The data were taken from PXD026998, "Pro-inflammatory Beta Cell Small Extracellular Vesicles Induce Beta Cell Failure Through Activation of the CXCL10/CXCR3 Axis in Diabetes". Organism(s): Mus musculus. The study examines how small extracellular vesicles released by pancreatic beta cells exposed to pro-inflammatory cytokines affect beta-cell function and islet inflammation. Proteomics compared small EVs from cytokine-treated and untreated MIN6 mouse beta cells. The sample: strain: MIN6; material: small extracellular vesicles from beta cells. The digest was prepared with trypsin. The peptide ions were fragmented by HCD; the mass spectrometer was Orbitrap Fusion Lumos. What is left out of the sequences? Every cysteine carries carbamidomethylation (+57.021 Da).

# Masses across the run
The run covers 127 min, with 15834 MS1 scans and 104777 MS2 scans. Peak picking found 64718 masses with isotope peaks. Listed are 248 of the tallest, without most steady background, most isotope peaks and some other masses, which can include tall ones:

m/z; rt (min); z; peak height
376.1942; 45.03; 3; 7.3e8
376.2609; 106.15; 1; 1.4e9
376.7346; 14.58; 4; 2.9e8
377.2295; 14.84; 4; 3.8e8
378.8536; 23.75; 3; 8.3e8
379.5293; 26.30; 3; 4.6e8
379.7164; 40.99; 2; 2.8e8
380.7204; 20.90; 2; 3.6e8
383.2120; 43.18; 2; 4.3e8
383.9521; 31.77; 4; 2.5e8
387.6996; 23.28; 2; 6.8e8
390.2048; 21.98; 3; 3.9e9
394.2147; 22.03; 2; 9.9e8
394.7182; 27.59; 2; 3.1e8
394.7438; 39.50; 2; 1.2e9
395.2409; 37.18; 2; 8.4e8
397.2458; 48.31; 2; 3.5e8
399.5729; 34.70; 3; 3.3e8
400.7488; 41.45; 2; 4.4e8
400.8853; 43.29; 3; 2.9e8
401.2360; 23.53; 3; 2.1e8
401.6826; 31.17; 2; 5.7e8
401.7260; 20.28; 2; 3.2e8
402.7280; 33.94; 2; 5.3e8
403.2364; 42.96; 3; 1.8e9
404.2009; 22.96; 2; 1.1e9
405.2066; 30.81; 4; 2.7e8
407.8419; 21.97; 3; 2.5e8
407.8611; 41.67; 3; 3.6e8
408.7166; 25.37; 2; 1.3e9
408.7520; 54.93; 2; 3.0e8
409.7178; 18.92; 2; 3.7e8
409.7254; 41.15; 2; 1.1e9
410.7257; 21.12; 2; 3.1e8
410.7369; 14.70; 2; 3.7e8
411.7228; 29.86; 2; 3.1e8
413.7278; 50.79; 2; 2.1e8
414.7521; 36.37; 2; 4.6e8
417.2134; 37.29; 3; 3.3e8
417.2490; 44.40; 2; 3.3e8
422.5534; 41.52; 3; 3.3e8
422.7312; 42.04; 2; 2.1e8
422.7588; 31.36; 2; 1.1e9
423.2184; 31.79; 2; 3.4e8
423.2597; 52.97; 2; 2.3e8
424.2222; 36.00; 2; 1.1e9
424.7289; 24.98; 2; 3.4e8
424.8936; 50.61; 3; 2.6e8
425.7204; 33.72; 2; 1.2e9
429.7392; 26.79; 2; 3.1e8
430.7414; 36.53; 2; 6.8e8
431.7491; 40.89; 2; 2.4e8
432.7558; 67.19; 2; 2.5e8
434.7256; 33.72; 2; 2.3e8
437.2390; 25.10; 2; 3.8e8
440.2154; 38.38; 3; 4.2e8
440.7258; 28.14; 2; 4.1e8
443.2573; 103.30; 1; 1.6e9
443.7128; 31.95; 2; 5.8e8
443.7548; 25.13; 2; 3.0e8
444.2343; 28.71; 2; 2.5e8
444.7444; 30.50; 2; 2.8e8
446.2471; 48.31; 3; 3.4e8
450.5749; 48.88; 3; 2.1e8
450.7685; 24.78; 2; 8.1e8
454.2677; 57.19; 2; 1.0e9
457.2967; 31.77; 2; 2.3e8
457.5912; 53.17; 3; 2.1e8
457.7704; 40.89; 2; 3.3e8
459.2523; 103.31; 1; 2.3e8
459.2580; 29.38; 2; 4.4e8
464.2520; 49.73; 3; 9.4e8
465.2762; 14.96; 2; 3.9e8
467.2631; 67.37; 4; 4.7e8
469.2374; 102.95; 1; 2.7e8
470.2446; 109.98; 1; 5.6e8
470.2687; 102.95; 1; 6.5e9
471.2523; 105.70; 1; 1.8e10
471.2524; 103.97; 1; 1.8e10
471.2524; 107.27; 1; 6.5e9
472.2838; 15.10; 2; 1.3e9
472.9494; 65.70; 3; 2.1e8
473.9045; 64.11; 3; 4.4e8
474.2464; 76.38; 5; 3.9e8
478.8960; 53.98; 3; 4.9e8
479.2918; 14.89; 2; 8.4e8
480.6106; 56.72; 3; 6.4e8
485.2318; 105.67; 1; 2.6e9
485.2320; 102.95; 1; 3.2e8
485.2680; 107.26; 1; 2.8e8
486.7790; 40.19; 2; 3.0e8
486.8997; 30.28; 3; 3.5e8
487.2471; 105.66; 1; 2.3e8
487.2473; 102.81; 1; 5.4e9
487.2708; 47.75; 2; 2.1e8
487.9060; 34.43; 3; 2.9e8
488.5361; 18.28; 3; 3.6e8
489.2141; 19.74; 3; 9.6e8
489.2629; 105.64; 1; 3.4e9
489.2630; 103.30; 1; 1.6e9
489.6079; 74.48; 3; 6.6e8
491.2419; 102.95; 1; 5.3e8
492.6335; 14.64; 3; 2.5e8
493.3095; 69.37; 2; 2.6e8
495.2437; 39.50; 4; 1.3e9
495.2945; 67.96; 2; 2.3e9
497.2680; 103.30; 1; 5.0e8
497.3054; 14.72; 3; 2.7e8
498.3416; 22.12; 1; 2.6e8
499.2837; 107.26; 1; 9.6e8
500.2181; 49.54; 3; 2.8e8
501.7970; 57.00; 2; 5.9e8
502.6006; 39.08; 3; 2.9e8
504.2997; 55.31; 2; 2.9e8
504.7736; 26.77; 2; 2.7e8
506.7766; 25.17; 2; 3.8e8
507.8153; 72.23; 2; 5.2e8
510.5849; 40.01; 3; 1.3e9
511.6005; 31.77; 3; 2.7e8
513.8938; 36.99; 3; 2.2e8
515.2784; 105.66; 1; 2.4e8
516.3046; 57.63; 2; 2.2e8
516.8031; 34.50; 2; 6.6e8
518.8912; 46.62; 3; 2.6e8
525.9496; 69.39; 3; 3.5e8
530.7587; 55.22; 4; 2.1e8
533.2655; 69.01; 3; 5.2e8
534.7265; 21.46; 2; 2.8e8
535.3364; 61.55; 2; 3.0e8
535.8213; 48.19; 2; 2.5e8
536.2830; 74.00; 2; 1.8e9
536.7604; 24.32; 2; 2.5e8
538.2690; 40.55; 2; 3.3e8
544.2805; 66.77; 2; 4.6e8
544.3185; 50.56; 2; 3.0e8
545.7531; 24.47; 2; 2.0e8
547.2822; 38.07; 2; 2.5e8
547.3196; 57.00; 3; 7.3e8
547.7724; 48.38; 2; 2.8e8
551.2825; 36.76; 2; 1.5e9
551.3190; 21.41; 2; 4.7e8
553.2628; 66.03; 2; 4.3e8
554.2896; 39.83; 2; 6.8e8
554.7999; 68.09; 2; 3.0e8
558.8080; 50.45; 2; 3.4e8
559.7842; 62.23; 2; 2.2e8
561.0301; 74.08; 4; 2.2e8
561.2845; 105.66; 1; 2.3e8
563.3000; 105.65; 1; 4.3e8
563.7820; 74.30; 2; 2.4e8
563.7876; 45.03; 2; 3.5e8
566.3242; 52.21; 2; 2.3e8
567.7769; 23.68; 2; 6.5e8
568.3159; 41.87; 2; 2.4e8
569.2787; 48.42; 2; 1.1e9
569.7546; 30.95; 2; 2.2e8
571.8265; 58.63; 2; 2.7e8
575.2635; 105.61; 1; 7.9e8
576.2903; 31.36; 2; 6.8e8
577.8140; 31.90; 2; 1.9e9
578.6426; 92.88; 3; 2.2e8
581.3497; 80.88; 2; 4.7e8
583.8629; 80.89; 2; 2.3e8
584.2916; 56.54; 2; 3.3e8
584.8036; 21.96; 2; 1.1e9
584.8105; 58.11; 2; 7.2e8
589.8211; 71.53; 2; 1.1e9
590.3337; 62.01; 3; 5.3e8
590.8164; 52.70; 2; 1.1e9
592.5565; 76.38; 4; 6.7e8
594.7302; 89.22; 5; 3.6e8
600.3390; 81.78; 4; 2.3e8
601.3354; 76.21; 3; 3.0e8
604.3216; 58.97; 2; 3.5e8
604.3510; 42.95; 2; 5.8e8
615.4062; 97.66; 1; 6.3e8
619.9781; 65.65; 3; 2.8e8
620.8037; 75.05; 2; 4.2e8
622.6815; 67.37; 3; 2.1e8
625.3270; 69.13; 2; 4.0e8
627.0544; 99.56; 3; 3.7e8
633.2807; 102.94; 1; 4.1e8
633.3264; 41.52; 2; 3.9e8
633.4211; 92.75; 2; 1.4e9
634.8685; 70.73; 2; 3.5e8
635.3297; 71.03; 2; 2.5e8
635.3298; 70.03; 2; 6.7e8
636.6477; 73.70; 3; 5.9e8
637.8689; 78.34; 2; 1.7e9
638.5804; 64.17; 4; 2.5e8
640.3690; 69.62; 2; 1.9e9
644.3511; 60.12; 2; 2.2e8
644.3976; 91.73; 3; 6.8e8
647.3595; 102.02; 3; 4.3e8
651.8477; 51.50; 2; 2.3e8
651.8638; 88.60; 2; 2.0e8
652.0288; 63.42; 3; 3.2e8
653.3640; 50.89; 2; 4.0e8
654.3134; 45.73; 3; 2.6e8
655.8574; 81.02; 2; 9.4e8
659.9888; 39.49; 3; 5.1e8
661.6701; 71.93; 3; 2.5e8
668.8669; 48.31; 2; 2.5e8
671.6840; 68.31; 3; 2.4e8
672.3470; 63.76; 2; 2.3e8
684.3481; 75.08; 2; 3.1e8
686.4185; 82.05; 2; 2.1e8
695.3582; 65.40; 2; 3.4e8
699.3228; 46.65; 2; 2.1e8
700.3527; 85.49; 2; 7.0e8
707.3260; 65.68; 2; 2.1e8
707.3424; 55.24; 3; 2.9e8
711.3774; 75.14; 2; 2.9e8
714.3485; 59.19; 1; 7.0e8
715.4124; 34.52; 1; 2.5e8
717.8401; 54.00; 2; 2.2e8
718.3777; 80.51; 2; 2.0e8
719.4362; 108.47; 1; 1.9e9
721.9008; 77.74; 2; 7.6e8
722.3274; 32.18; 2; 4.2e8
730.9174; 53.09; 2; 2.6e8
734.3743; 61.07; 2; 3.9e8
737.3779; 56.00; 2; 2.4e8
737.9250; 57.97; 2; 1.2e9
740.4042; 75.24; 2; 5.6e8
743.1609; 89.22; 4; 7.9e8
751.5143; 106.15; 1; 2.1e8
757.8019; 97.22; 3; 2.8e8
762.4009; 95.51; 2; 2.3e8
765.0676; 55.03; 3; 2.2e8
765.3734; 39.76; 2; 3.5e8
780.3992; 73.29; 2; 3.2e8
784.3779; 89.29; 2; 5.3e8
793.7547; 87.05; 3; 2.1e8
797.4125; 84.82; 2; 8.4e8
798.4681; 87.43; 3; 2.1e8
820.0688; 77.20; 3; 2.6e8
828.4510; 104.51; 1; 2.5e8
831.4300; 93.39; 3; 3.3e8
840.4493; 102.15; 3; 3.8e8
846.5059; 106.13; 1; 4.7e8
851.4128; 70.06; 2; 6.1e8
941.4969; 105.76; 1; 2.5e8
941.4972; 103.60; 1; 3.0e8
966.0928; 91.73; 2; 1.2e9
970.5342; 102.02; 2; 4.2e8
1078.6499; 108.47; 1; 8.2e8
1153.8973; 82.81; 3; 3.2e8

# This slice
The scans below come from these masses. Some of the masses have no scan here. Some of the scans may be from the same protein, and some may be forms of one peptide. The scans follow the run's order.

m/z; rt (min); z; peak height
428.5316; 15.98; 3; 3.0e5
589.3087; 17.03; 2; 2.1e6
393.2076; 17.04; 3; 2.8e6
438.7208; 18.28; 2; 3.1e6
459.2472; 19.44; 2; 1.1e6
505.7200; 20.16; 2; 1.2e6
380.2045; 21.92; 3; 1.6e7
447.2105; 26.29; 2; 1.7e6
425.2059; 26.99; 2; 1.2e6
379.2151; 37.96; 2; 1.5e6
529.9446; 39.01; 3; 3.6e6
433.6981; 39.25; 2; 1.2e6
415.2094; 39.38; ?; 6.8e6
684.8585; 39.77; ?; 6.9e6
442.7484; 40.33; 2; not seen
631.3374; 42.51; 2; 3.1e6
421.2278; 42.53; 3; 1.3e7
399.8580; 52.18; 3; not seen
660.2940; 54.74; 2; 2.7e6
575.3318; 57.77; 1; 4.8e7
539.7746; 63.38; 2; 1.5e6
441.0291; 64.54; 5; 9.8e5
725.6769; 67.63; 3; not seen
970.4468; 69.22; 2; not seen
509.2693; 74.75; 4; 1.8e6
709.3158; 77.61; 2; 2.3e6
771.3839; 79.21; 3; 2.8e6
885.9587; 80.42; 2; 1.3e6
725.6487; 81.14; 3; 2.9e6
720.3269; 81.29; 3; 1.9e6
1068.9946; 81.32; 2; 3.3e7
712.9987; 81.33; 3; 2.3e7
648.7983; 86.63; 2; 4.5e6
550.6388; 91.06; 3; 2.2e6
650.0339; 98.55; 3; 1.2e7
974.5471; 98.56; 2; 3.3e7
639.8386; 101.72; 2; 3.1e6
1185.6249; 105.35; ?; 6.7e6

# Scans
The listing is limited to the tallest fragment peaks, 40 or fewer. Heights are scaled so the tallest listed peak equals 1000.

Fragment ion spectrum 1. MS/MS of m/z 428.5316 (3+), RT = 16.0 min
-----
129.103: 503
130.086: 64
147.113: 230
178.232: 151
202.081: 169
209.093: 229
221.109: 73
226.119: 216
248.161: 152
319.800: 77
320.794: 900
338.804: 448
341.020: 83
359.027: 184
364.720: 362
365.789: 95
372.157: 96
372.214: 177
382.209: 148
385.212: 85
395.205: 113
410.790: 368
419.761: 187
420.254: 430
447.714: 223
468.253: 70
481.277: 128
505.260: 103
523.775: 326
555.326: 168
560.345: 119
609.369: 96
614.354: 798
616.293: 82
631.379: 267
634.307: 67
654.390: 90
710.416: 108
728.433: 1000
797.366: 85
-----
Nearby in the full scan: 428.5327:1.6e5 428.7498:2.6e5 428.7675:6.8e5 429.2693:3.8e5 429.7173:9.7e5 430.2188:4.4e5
Fragment assignments: 129.103 is y1-H2O; 147.113 is y1; 447.714 is y7^2; 505.260 is y4; 372.157 is b4-H2O; 797.366 is y6; 616.293 is y5-H2O; 634.307 is y5; 130.086 is y1-NH3
Sequence: QSSSPYEDKDK - highly likely, 90%
Protein: Serine/arginine repetitive matrix protein 2 (Srrm2, Q8BTI8)

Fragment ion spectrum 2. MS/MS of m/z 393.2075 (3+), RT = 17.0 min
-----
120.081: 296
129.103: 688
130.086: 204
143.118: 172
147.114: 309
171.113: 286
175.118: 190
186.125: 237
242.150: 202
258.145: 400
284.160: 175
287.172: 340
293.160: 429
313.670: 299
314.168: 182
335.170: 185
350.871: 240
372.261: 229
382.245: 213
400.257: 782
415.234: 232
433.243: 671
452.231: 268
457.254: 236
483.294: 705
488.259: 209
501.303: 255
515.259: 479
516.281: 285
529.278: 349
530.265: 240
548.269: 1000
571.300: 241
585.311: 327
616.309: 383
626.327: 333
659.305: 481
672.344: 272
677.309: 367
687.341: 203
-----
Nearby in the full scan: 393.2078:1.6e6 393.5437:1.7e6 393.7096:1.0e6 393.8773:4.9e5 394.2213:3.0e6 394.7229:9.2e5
Fragment assignments: 548.269 is y5; 400.257 is b4; 483.294 is b5-H2O; 129.103 is y1-H2O; 433.243 is y4; 659.305 is y6-H2O; 258.145 is y2-NH3; 677.309 is y6; 287.172 is b3; 147.114 is y1; 452.231 is b9^2; 501.303 is b5; 530.265 is y5-H2O; 186.125 is b2; 415.234 is y4-H2O; 372.261 is a4; 382.245 is b4-H2O; 130.086 is y1-NH3; 242.150 is b5-H2O^2
Sequence: KGTLTEDGTQK - almost certain, 99%

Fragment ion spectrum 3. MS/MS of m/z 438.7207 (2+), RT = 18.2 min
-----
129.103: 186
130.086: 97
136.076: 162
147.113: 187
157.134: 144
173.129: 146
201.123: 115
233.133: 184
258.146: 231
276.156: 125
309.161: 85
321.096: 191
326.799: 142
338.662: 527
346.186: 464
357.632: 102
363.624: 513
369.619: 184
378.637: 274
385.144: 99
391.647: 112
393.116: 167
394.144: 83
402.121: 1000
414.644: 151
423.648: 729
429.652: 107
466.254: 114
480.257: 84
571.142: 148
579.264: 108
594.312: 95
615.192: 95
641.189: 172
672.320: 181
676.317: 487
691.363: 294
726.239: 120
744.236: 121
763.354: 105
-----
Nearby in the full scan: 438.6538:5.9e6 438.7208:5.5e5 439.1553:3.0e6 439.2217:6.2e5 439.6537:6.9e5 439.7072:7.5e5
Fragment assignments: 338.662 is y6^2; 676.317 is y6; 258.146 is y2-H2O; 147.113 is y1; 129.103 is y1-H2O; 173.129 is a2; 276.156 is y2; 201.123 is b2; 579.264 is y5; 763.354 is y7; 130.086 is y1-NH3
Sequence: LSPSSEEK - almost certain, 99%
Protein: DnaJ homolog subfamily B member 2 (Dnajb2, Q9QYI5)

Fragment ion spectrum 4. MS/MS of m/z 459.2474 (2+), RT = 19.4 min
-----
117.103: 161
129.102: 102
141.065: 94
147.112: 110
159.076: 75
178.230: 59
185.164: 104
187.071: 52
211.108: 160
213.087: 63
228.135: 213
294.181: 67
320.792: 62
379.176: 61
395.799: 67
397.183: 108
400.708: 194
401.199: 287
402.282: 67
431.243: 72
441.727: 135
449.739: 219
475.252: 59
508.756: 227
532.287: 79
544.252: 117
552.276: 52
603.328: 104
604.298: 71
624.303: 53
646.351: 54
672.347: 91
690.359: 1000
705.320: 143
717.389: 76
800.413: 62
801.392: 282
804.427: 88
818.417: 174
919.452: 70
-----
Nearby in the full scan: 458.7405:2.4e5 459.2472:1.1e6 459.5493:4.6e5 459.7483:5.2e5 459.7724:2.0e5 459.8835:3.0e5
Fragment assignments: 690.359 is y6; 401.199 is y7-NH3^2; 801.392 is y7-NH3; 228.135 is b2; 400.708 is y7-H2O^2; 818.417 is y7; 211.108 is b2-NH3; 147.112 is y1; 397.183 is int SATH; 603.328 is y5; 129.102 is y1-H2O; 141.065 is int SA-H2O; 672.347 is y6-H2O; 532.287 is y4; 159.076 is int SA; 431.243 is y3; 294.181 is y2; 800.413 is y7-H2O; 624.303 is b6
Sequence: VQSATHFK - almost certain, 99%
Protein: Vacuolar protein sorting-associated protein 4B (Vps4b, P46467) (or a close relative)

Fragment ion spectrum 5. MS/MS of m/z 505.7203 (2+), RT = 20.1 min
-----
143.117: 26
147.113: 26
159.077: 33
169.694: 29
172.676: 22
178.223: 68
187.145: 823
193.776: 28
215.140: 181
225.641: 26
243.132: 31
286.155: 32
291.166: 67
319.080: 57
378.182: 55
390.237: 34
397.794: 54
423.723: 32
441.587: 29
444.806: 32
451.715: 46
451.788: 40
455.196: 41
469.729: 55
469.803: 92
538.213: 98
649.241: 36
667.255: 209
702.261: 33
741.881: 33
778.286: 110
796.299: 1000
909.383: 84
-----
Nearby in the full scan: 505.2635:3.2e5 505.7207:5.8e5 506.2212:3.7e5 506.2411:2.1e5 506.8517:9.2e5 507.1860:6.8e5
Fragment assignments: 796.299 is y6; 187.145 is a2; 667.255 is y5; 215.140 is b2; 778.286 is y6-H2O; 538.213 is y4; 909.383 is y7; 378.182 is y3; 455.196 is y7^2; 649.241 is y5-H2O; 147.113 is y1
Sequence: TLEECCAK - almost certain, 99%

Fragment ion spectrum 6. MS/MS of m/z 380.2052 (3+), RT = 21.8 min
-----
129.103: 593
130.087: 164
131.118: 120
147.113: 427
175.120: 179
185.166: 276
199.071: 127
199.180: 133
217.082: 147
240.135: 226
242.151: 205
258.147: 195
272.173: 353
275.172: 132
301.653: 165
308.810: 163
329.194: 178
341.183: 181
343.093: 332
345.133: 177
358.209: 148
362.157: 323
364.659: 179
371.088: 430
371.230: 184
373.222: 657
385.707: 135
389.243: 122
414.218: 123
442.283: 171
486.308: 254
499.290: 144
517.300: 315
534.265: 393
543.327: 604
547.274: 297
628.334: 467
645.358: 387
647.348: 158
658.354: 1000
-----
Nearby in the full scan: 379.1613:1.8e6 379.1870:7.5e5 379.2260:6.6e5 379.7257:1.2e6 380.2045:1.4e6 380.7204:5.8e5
Fragment assignments: 175.120 is y1
Sequence: QAAQELSVHR - about even, 55% / IAGRTETFDK at M+1 - less likely, 5% / something else - about even, 40%
Protein: Protein timeless homolog (Timeless, Q9R1X4), if the peptide is right

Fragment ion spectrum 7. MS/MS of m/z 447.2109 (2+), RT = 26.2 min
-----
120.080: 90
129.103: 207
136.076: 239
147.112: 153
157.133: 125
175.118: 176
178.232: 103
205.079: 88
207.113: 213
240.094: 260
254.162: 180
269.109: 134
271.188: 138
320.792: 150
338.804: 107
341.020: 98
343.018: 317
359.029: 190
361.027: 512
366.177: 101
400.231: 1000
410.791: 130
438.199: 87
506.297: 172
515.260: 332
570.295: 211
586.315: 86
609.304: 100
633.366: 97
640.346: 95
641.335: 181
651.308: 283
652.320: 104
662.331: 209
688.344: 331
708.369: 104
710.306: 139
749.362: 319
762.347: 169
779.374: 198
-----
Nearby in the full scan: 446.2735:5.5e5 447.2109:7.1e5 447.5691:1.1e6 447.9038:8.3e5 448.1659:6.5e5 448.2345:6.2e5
Fragment assignments: 400.231 is y3; 515.260 is y4; 749.362 is y6; 662.331 is y5; 175.118 is y1; 366.177 is y6-H2O^2; 120.080 is Imm-F; 438.199 is precursor-H2O^2
Sequence: GSSFDPQR - almost certain, 99%
Protein: Serine/arginine repetitive matrix protein 2 (Srrm2, Q8BTI8)

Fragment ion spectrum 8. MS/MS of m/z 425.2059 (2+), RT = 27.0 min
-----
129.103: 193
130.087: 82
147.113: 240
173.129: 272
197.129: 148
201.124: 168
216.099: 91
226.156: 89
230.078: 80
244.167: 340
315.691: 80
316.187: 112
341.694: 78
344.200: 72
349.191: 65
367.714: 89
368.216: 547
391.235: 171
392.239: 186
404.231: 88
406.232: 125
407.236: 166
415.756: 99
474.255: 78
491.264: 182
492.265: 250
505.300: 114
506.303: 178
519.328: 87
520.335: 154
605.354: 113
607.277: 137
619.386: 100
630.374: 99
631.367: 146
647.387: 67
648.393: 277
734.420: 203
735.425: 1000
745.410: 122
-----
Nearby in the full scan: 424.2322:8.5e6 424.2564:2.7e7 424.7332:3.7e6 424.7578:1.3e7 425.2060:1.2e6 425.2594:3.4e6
Fragment assignments: 147.113 is y1; 129.103 is y1-H2O; 607.277 is y5; 130.087 is y1-NH3; 349.191 is y3
Sequence: EIEEAMK - about even, 50% / something else - about even, 50%
Protein: Serine and arginine-rich splicing factor 11 (Srsf11, E9Q6E5), if the peptide is right

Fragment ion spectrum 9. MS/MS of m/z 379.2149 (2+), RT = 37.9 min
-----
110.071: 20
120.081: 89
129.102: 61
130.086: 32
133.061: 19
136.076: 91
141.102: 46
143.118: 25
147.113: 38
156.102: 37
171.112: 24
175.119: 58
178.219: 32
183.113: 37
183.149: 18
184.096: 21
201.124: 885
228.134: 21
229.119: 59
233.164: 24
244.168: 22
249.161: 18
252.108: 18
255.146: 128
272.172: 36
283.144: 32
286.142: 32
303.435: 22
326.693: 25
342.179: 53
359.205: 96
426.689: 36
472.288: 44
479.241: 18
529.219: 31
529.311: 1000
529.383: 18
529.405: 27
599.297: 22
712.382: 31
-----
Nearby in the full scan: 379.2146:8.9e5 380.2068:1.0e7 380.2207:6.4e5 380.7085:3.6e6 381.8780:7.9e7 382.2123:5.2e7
Fragment assignments: 529.311 is y5; 201.124 is a2; 255.146 is y2-NH3; 359.205 is y3; 229.119 is b2; 175.119 is y1; 342.179 is y3-NH3; 472.288 is y4; 272.172 is y2; 286.142 is b3; 143.118 is int IG-CO; 171.112 is int IG; 228.134 is y4-NH3^2
Sequence: DIGLSPR - highly likely, 95%
Protein: Disco-interacting protein 2 homolog B (Dip2b, Q3UH60) (or a close relative)

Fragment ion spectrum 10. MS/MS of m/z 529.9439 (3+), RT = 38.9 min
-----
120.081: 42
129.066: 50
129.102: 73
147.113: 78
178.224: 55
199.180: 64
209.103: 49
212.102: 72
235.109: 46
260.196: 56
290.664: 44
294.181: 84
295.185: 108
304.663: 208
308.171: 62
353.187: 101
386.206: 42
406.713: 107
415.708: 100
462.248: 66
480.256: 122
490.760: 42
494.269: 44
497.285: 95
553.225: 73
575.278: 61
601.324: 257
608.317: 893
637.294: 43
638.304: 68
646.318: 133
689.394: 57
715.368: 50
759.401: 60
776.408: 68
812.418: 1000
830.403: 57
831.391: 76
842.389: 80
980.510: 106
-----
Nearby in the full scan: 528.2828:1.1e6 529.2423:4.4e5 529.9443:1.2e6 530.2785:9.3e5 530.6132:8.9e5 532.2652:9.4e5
Fragment assignments: 812.418 is y7; 608.317 is b6; 601.324 is y5; 304.663 is b6^2; 480.256 is b5; 406.713 is y7^2; 980.510 is y9; 353.187 is b7^2; 147.113 is y1; 129.102 is y1-H2O; 553.225 is int PNPED; 212.102 is int PN; 776.408 is b8; 462.248 is b5-H2O; 308.171 is b3; 260.196 is y2; 715.368 is y6; 209.103 is b2; 490.760 is y9^2
Sequence: AHVTAQPAPNPEDLK - almost certain, 99%

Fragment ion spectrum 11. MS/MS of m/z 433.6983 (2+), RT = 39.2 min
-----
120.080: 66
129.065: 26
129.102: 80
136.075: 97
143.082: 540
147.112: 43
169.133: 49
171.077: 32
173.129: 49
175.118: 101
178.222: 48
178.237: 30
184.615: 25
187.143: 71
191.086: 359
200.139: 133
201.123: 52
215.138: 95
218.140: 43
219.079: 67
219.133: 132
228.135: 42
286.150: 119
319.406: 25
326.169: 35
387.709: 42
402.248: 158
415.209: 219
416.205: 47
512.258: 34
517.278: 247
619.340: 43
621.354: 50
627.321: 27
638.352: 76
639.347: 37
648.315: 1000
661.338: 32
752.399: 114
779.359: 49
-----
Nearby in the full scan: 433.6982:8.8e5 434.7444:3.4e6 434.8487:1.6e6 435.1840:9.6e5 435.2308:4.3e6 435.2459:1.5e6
Fragment assignments: 648.315 is y5; 191.086 is a2; 517.278 is y4; 402.248 is y3; 200.139 is int NI-CO; 175.118 is y1; 219.079 is b2; 779.359 is y6; 228.135 is int NI
Sequence: SMMDNIR - almost certain, 98%
Protein: Small integral membrane protein 18 (Smim18, J3QNP2)

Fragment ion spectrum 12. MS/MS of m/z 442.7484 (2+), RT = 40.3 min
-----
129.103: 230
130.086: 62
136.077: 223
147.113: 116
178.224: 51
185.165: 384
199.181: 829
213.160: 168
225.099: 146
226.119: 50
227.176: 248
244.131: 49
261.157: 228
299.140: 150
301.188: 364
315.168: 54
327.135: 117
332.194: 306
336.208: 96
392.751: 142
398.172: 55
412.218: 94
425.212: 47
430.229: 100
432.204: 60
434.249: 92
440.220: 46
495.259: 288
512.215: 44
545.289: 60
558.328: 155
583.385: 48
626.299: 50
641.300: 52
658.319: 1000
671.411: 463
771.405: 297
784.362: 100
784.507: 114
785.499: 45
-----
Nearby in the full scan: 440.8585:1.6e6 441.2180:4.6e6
Fragment assignments: none
Sequence: not identified

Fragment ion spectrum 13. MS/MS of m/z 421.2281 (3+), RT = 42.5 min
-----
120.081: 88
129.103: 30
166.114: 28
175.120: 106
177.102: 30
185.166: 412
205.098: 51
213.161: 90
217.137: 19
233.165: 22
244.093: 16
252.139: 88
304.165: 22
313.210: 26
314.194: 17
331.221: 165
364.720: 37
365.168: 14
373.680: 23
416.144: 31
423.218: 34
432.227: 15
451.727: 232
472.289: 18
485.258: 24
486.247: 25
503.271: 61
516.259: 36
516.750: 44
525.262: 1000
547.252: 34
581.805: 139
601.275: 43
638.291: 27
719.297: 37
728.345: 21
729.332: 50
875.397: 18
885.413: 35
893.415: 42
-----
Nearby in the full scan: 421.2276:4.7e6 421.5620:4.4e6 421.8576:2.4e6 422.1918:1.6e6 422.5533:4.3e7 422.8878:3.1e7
Fragment assignments: 525.262 is y9^2; 185.166 is a2; 451.727 is y8^2; 331.221 is y2; 581.805 is y10^2; 175.120 is y1; 213.161 is b2; 252.139 is y4^2; 120.081 is Imm-F; 503.271 is y4; 205.098 is int FG; 729.332 is y6-NH3; 516.750 is y9-NH3^2; 601.275 is y5-NH3; 516.259 is y9-H2O^2; 885.413 is y8-NH3; 423.218 is y7^2; 416.144 is int QDGD; 177.102 is int FG-CO; 166.114 is y2^2; 313.210 is y2-H2O; 486.247 is y4-NH3; 485.258 is y4-H2O; 373.680 is y6^2; 304.165 is int FGV; 728.345 is y6-H2O; 314.194 is y2-NH3; 244.093 is int QD; 432.227 is int FGVQ; 365.168 is y6-NH3^2
Sequence: VIFGVQDGDRR - almost certain, 99%

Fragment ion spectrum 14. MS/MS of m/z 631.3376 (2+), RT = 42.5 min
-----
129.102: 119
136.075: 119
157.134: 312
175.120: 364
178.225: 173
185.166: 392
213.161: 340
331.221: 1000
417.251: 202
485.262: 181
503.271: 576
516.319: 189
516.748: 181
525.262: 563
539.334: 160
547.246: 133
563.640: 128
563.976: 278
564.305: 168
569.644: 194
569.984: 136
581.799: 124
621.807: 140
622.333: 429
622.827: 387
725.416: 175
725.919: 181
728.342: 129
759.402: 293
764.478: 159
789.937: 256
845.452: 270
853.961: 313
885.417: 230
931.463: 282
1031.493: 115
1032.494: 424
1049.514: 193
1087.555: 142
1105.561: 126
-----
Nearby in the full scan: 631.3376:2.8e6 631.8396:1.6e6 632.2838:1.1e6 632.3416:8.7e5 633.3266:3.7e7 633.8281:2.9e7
The same neutral mass as scan 13, at another charge and at about the same time. The peaks in common include that scan's b2, y1, y2, y4, y9^2 and y10^2.
Fragment assignments: 331.221 is y2; 503.271 is y4; 525.262 is y9^2; 622.333 is precursor-H2O^2; 1032.494 is y9-NH3; 185.166 is a2; 622.827 is precursor-NH3^2; 175.120 is y1; 213.161 is b2; 759.402 is b7; 931.463 is b9; 885.417 is y8-NH3; 417.251 is b4; 1049.514 is y9; 516.319 is b5; 485.262 is y4-H2O; 516.748 is y9-NH3^2; 1087.555 is b10; 728.342 is y6-H2O; 581.799 is y10^2
Sequence: VIFGVQDGDRR - almost certain, 99%

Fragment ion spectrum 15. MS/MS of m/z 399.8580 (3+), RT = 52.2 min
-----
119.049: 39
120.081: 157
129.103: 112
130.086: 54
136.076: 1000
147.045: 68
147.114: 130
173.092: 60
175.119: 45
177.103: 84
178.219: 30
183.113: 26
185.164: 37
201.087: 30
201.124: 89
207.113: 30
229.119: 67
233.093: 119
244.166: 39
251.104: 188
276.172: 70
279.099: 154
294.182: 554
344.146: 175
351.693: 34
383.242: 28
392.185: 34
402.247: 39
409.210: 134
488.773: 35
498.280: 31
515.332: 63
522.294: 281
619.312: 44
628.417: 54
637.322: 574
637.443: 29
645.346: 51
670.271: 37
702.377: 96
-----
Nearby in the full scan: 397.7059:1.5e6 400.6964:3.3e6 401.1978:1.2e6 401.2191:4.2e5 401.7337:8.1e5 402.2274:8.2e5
Fragment assignments: none
Sequence: unidentified

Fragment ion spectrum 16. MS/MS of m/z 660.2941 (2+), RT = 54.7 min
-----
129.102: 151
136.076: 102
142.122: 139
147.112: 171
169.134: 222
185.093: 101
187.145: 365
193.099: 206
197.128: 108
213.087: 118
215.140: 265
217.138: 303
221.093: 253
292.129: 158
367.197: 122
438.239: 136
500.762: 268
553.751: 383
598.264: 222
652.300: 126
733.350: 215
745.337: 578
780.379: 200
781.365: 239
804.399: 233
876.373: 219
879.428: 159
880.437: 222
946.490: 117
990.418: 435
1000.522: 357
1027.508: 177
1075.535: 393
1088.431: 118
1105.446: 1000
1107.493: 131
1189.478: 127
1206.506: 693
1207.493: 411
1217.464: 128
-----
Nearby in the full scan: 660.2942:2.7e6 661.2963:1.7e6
Fragment assignments: 1105.446 is y9; 1206.506 is y10; 745.337 is y6; 990.418 is y8; 187.145 is a2; 215.140 is b2; 221.093 is int GY; 598.264 is y5; 876.373 is y7; 193.099 is int GY-CO; 147.112 is y1; 292.129 is int AGY; 129.102 is y1-H2O; 438.239 is y4; 1189.478 is y10-NH3; 367.197 is y3; 1088.431 is y9-NH3; 197.128 is b2-H2O; 136.076 is Imm-Y
Sequence: ITDNMFCAGYK - almost certain, 99%

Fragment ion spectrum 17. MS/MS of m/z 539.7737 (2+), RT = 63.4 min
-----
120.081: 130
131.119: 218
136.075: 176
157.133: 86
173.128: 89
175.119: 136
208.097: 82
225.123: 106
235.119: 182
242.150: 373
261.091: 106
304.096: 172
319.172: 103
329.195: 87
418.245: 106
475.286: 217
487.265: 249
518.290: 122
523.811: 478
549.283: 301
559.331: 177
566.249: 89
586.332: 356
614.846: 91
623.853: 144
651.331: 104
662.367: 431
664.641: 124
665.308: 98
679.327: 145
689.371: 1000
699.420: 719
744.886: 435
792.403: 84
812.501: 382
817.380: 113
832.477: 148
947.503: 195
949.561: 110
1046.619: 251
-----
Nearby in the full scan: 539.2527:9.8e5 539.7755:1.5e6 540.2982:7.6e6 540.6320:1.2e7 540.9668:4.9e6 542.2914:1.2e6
Fragment assignments: 662.367 is y6; 549.283 is y5; 947.503 is y9; 304.096 is b3; 832.477 is y8; 175.119 is y1; 418.245 is y4; 319.172 is y3
Sequence: MDGLLMVSGR - almost certain, 99%
Protein: Disco-interacting protein 2 homolog B (Dip2b, Q3UH60)
Likely interfering peptide: LQMEAPHIIVGTPGR/3 at m/z 540.30, with 242.150 is b2; 329.195 is y3; 487.265 is y5; 586.332 is y6; 699.420 is y7; 812.501 is y8; 949.561 is y9; 1046.619 is y10

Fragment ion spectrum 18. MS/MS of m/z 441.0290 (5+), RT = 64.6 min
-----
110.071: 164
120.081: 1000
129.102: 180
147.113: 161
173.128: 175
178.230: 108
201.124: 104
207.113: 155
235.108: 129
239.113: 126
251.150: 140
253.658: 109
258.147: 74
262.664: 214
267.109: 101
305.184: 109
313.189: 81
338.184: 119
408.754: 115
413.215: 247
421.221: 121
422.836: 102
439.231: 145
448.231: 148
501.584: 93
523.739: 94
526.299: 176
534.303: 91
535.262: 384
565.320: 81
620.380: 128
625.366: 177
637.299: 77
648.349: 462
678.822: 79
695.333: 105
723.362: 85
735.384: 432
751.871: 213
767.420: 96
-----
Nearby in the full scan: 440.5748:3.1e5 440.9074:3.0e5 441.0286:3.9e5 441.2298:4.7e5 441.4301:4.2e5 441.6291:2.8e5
Fragment assignments: none
Sequence: no peptide assigned

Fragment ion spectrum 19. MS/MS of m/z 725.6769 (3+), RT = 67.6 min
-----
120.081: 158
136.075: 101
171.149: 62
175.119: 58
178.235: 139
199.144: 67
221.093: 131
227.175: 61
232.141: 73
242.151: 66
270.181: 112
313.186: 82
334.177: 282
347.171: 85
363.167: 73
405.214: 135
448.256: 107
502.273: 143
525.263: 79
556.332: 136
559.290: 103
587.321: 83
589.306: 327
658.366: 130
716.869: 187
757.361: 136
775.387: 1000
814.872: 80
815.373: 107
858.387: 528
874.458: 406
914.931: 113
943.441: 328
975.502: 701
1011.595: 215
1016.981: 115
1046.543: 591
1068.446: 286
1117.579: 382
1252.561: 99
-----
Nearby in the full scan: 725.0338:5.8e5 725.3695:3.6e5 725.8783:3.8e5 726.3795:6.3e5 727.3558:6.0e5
Fragment assignments: 858.387 is y15^2; 943.441 is y17^2; 120.081 is Imm-F; 556.332 is y4; 757.361 is y13^2; 405.214 is int FGIS; 1016.981 is y18^2; 914.931 is y16^2; 815.373 is y14^2 iso1; 136.075 is Imm-Y; 1252.561 is b13-H2O; 347.171 is b4; 814.872 is y14^2; 525.263 is y9^2; 175.119 is y1
Sequence: AAFGISDSYVDGSSFDPQRR - highly likely, 90%
Protein: Serine/arginine repetitive matrix protein 2 (Srrm2, Q8BTI8)

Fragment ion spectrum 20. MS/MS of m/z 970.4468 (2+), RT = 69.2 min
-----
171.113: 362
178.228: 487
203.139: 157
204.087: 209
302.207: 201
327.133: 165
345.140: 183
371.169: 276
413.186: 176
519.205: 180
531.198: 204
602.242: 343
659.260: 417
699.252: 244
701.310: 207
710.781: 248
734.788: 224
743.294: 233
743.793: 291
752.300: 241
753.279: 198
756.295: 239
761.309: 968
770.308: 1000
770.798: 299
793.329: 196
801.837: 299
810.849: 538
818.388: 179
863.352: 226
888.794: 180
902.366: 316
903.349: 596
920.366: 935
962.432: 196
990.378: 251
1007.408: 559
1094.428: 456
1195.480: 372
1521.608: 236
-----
Fragment assignments: 920.366 is b8; 903.349 is b8-NH3; 1007.408 is b9; 1094.428 is b10; 659.260 is b5; 1195.480 is b11; 902.366 is b8-H2O; 371.169 is b3; 990.378 is b9-NH3; 699.252 is b6-NH3; 1521.608 is b14-H2O; 531.198 is b4; 302.207 is y3; 345.140 is int TQD; 327.133 is int TQD-H2O; 203.139 is y2
Sequence: QQNCQGGFSSTQDTVVAL - almost certain, 99%

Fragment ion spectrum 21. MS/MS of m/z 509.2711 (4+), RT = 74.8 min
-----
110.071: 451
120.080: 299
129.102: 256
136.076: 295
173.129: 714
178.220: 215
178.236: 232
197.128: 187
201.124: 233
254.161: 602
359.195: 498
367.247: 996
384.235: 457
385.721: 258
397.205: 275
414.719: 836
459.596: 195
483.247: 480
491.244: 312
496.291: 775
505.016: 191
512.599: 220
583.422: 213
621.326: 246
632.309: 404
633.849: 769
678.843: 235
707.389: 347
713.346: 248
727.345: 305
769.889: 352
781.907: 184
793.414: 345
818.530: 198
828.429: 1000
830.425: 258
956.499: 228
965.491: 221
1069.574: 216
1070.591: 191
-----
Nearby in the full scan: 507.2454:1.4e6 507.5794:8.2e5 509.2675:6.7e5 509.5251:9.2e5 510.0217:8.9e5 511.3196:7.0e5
Fragment assignments: 828.429 is y7; 367.247 is b3; 414.719 is y7^2; 496.291 is b4; 254.161 is b2; 359.195 is y3; 483.247 is y8^2; 110.071 is Imm-H; 632.309 is y5; 769.889 is y13^2; 793.414 is b7; 136.076 is Imm-Y; 129.102 is y1-H2O; 713.346 is y12^2; 621.326 is y10^2; 678.843 is y11^2; 956.499 is b8; 965.491 is y8; 1069.574 is b9; 505.016 is precursor-NH3^4; 197.128 is int PV; 781.907 is b13^2
Sequence: RPIELS[-18.0106]DYIHPVCLPDK - more likely than not, 65% / RPIELSD[-18.0106]YIHPVCLPDK - less likely, 25%

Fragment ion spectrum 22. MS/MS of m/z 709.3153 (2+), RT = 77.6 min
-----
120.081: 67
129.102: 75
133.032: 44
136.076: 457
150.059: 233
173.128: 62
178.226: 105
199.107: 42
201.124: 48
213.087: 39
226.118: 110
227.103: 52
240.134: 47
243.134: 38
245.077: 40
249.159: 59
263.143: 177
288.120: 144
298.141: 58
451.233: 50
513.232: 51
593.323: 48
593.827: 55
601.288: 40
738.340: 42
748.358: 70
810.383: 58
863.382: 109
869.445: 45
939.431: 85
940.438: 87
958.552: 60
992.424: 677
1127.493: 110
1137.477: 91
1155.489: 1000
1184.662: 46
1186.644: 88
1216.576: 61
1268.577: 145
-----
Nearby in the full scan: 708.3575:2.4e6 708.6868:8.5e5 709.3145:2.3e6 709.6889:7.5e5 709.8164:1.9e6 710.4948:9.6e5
Fragment assignments: 1155.489 is b9; 992.424 is b8; 136.076 is Imm-Y; 150.059 is y1; 263.143 is y2; 1268.577 is b10; 1127.493 is a9; 863.382 is b7; 1137.477 is b9-H2O; 748.358 is b6; 120.081 is Imm-F; 601.288 is b5; 245.077 is int ED; 243.134 is int LE
Sequence: KLEDDFDEYIM - almost certain, 99%

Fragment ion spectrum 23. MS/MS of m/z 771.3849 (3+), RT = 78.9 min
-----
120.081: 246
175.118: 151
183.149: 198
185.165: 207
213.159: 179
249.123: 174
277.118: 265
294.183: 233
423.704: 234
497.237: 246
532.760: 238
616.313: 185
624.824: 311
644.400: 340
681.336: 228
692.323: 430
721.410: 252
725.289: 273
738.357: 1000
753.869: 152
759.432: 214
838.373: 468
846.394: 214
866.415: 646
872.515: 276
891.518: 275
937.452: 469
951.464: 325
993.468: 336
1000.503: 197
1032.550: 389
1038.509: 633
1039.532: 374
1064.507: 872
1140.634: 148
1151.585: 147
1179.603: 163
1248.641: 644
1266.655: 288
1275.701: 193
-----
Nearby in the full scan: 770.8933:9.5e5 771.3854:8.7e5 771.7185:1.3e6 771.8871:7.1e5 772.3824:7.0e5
Fragment assignments: 738.357 is y6; 1064.507 is b9; 866.415 is y7; 1248.641 is y11; 1038.509 is y9; 937.452 is y8; 692.323 is b5; 993.468 is b8; 624.824 is y11^2; 120.081 is Imm-F; 497.237 is b8^2; 532.760 is b9^2; 423.704 is b7^2; 681.336 is y5; 846.394 is b7; 1000.503 is b9-CH4SO; 616.313 is y11-NH3^2; 753.869 is y14-NH3^2; 175.118 is y1; 1151.585 is y10
Sequence: LHFFM[+15.9949]PGFAPLTAQGSQQYR - almost certain, 99%

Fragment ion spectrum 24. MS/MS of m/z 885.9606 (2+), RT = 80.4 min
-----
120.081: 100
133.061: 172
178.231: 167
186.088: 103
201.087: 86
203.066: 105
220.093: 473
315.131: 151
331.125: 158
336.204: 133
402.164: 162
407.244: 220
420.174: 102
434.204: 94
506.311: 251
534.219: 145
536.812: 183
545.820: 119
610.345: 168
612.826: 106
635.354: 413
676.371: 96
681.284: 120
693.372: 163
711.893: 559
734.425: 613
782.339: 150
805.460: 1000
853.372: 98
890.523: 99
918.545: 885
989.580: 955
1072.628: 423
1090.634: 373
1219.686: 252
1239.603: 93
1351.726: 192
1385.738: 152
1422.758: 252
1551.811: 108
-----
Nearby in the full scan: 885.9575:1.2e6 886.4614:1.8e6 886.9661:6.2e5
Fragment assignments: 805.460 is b8; 989.580 is b10; 918.545 is b9; 734.425 is b7; 711.893 is b14^2; 220.093 is y2; 1072.628 is b11-H2O; 635.354 is b6; 1090.634 is b11; 1219.686 is b12-H2O; 1422.758 is b14; 506.311 is b5; 407.244 is b4; 1351.726 is b13; 536.812 is b11-H2O^2; 133.061 is y1; 610.345 is b12-H2O^2; 402.164 is y4-H2O; 331.125 is y3-H2O; 315.131 is int NAE; 782.339 is y7; 534.219 is y5; 336.204 is b3; 681.284 is y6; 545.820 is b11^2; 1551.811 is b15; 203.066 is y2-NH3; 186.088 is int NA; 420.174 is y4; 120.081 is Imm-F; 853.372 is y8; 676.371 is b13^2; 434.204 is int ATFN; 201.087 is int AE
Sequence: VVHAVEVALATFNAESN - almost certain, 99%

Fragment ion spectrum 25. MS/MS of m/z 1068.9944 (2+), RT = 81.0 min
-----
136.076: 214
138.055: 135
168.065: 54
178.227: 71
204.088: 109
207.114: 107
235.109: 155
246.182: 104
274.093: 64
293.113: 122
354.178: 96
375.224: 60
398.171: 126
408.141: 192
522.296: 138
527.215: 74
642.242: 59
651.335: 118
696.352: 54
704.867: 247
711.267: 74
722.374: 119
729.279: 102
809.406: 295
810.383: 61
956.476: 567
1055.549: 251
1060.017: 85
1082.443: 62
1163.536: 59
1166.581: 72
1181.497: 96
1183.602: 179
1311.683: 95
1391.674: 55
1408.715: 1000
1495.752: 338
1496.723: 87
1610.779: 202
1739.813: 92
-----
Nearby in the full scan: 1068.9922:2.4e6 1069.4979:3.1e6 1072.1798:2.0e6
Fragment assignments: 1408.715 is y12; 956.476 is y8; 1495.752 is y13; 809.406 is y7; 1055.549 is y9; 704.867 is y12^2; 136.076 is Imm-Y; 1610.779 is y14; 408.141 is int YED; 1183.602 is y10; 235.109 is b2; 522.296 is y4; 398.171 is b3; 293.113 is int YE; 722.374 is y6; 651.335 is y5; 207.114 is a2; 246.182 is y2; 729.279 is b6; 354.178 is int PQQ; 1739.813 is y15; 711.267 is b6-H2O; 527.215 is b4; 1166.581 is y10-NH3; 1082.443 is b9; 375.224 is y3; 642.242 is b5; 1391.674 is y12-NH3; 696.352 is y12-NH3^2
Sequence: AYYEDSPQQVFSAEFEVK - almost certain, 99%

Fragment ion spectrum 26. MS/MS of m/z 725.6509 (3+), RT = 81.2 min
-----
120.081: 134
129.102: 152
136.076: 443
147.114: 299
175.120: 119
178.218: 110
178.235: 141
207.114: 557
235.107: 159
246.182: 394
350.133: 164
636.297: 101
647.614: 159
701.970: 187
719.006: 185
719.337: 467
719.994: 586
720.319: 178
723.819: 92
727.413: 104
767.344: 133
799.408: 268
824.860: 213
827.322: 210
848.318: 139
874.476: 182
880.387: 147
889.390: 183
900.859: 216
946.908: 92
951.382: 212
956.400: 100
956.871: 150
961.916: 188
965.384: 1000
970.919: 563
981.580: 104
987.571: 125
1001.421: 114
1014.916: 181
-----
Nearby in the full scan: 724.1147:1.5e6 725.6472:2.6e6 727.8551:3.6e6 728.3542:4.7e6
Fragment assignments: 970.919 is y16^2; 207.114 is a2; 136.076 is Imm-Y; 246.182 is y2; 147.114 is y1; 824.860 is y14^2; 961.916 is y16-H2O^2; 701.970 is y17^3; 889.390 is y15^2; 235.107 is b2; 647.614 is y16^3; 129.102 is y1-H2O; 880.387 is y15-H2O^2; 120.081 is Imm-F; 767.344 is y13^2
Sequence: AYYEDSPQQVFSAEFEVK and a potassium ion in place of a proton (+37.956 Da), position not fixed by the fragments - about even, 40% / something else - about even, 60%

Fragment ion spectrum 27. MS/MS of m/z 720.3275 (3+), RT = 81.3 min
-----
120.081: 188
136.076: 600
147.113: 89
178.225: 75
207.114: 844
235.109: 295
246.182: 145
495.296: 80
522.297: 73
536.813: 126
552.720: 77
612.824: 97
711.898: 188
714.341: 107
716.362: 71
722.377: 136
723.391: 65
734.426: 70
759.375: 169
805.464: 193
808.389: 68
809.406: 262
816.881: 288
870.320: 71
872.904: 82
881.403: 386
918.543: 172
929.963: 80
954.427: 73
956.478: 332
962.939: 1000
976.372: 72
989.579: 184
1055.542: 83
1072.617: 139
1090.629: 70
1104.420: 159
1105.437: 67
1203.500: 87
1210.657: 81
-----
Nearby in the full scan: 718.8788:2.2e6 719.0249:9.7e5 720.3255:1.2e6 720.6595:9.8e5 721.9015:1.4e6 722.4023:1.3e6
Against scan 25, this peptide measures about 21.99 Da heavier. Shared peaks include scan 25's b2, y2, y4, y6, y7, y8 and y9. Moved by the same mass: that scan's b9 to 1104.420.
Fragment assignments: 962.939 is y16^2; 207.114 is a2; 136.076 is Imm-Y; 881.403 is y15^2; 956.478 is y8; 235.109 is b2; 816.881 is y14^2; 809.406 is y7; 120.081 is Imm-F; 1104.420 is b9; 246.182 is y2; 722.377 is y6; 147.113 is y1; 1203.500 is b10; 1055.542 is y9; 522.297 is y4; 954.427 is y16-NH3^2; 976.372 is b8
Sequence: AYYEDSPQQVFSAEFEVK plus a sodium ion in place of a proton (+21.982 Da), site not determined - highly likely, 90%

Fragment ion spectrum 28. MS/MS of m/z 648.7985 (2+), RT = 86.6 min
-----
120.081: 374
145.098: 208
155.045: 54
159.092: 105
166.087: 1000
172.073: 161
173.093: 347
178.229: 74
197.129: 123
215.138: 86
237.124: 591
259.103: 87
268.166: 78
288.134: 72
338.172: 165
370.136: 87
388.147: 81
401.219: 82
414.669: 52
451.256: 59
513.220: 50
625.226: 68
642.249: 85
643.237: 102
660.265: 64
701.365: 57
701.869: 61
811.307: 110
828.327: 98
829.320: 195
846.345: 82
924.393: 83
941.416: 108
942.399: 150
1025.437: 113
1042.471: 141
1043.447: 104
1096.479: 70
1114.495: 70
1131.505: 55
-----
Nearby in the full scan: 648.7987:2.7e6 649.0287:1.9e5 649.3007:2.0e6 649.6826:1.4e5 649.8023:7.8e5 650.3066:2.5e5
Fragment assignments: 166.087 is y1; 237.124 is y2; 120.081 is Imm-F; 173.093 is int TA; 145.098 is int TA-CO; 829.320 is b8-NH3; 338.172 is y3; 172.073 is b2; 942.399 is b9-NH3; 1042.471 is b10-H2O; 197.129 is int LT-H2O; 941.416 is b9-H2O; 159.092 is Imm-W; 1043.447 is b10-NH3; 643.237 is b7-NH3; 828.327 is b8-H2O; 370.136 is b4-H2O; 259.103 is b3; 215.138 is int LT; 642.249 is b7-H2O; 846.345 is b8; 401.219 is int TWL; 388.147 is b4; 288.134 is int TW; 1114.495 is b11-NH3; 660.265 is b7; 451.256 is y4; 1131.505 is b11; 155.045 is b2-NH3
Sequence: GNSEGNTWLTAF - almost certain, 99%

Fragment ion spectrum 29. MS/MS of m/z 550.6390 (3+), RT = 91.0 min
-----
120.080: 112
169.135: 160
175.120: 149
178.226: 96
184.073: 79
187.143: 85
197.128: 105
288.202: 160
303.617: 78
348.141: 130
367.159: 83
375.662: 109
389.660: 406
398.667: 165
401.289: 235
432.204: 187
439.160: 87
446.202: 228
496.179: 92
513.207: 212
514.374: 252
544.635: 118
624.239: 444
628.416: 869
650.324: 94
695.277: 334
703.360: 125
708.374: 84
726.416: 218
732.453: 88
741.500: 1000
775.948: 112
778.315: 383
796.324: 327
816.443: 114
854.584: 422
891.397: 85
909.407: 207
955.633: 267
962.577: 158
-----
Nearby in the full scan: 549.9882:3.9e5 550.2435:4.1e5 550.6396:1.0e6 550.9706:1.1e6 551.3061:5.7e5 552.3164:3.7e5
Fragment assignments: 741.500 is y6; 628.416 is y5; 624.239 is b6; 854.584 is y7; 389.660 is b8-H2O^2; 778.315 is b8-H2O; 695.277 is b7; 796.324 is b8; 955.633 is y8; 514.374 is y4; 401.289 is y3; 446.202 is b9-H2O^2; 909.407 is b9; 398.667 is b8^2; 288.202 is y2; 175.120 is y1; 348.141 is b7^2; 544.635 is precursor-H2O^3; 496.179 is b5; 439.160 is b4; 891.397 is b9-H2O; 303.617 is b6-H2O^2
Sequence: HDADGQATLLNLLLR - almost certain, 99%
Protein: 26S proteasome non-ATPase regulatory subunit 3 (Psmd3, P14685)

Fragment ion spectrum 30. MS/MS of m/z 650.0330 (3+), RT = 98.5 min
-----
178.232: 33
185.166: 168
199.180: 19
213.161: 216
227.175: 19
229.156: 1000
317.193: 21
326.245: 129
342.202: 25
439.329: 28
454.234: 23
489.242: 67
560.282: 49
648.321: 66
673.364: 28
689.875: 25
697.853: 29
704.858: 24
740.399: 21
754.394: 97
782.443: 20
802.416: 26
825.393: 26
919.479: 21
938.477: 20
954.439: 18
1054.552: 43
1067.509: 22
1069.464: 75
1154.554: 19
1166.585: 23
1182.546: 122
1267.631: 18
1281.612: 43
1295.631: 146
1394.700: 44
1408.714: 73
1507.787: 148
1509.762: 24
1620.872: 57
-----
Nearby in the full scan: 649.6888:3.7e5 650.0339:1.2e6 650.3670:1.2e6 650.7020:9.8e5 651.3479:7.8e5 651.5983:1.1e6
Fragment assignments: 229.156 is y2; 213.161 is b2; 185.166 is a2; 1507.787 is b13; 326.245 is b3; 754.394 is b13^2; 1620.872 is b14; 1054.552 is b9; 439.329 is b4; 689.875 is b12^2; 342.202 is int LLD; 1509.762 is y13; 454.234 is int PLNE; 199.180 is int LL-CO; 227.175 is int LL
Sequence: IVLLDESFHPLNELVPL - almost certain, 99%

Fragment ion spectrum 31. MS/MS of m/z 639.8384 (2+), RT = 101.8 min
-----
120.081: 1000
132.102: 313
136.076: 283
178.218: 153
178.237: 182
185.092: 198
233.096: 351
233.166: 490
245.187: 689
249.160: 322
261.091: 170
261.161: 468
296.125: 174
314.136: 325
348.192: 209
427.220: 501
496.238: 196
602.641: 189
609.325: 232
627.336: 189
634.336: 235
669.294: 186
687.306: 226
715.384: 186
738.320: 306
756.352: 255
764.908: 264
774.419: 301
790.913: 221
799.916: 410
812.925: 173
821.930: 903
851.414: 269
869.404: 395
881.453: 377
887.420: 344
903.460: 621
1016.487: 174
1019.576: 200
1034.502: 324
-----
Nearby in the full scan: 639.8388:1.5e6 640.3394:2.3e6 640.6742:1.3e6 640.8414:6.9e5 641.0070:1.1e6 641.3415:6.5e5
Fragment assignments: 120.081 is Imm-F; 245.187 is y2; 427.220 is int PSEI; 869.404 is b8-H2O; 233.096 is a2; 887.420 is b8; 314.136 is int PSE; 132.102 is y1; 687.306 is b6; 348.192 is int SIF; 627.336 is int PSEISI; 669.294 is b6-H2O; 1016.487 is b9-H2O; 296.125 is int PSE-H2O; 261.091 is b2
Sequence: EMPSEISIFLL - almost certain, 99%

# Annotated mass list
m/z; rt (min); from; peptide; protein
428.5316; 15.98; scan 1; QSSSPYEDKDK; Srrm2
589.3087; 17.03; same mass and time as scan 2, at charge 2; KGTLTEDGTQK; -
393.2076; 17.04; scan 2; KGTLTEDGTQK; -
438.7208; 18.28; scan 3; LSPSSEEK; Dnajb2
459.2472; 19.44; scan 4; VQSATHFK; Vps4b (or a close relative)
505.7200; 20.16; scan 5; TLEECCAK; -
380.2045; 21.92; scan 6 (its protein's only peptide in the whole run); QAAQELSVHR (uncertain); Timeless, if the peptide is right (rests on one peptide)
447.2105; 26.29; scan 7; GSSFDPQR; Srrm2
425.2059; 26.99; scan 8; EIEEAMK (uncertain); Srsf11, if the peptide is right
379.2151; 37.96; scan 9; DIGLSPR; Dip2b (or a close relative)
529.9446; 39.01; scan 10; AHVTAQPAPNPEDLK; -
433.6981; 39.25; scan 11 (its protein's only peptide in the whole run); SMMDNIR; Smim18 (rests on one peptide)
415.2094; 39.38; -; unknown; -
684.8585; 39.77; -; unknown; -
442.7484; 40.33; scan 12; unknown; -
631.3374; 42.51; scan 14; VIFGVQDGDRR; -
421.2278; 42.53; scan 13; VIFGVQDGDRR; -
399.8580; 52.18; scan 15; unknown; -
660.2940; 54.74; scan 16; ITDNMFCAGYK; -
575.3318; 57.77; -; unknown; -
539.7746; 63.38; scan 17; MDGLLMVSGR; Dip2b
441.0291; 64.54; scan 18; unknown; -
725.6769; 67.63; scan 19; AAFGISDSYVDGSSFDPQRR; Srrm2
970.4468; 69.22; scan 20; QQNCQGGFSSTQDTVVAL; -
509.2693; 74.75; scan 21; RPIELS[-18.0106]DYIHPVCLPDK (site uncertain); -
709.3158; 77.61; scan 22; KLEDDFDEYIM; -
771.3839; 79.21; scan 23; LHFFM[+15.9949]PGFAPLTAQGSQQYR; -
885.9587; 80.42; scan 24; VVHAVEVALATFNAESN; -
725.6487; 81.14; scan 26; AYYEDSPQQVFSAEFEVK with a potassium ion in place of a proton (+37.956 Da); the site is not settled (only a guess); -
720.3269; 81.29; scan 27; AYYEDSPQQVFSAEFEVK, carrying a sodium ion in place of a proton (+21.982 Da) at an undetermined site; -
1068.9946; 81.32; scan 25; AYYEDSPQQVFSAEFEVK; -
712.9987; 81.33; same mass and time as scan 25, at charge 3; AYYEDSPQQVFSAEFEVK; -
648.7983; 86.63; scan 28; GNSEGNTWLTAF; -
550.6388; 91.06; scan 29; HDADGQATLLNLLLR; Psmd3
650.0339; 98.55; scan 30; IVLLDESFHPLNELVPL; -
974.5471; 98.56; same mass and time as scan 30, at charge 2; IVLLDESFHPLNELVPL; -
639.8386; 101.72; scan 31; EMPSEISIFLL; -
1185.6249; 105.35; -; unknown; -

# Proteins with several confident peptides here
- Scans 1, 7 and 19: 3 peptides of Serine/arginine repetitive matrix protein 2 (Srrm2, Q8BTI8). These scans cover residues 137-156 and 330-340 of its 2703 residues.
- Scans 9 and 17: 2 peptides of Disco-interacting protein 2 homolog B (Dip2b, Q3UH60). These scans cover residues 810-819 and 1302-1308 of its 1574 residues. 1 of the peptides could also come from a close relative.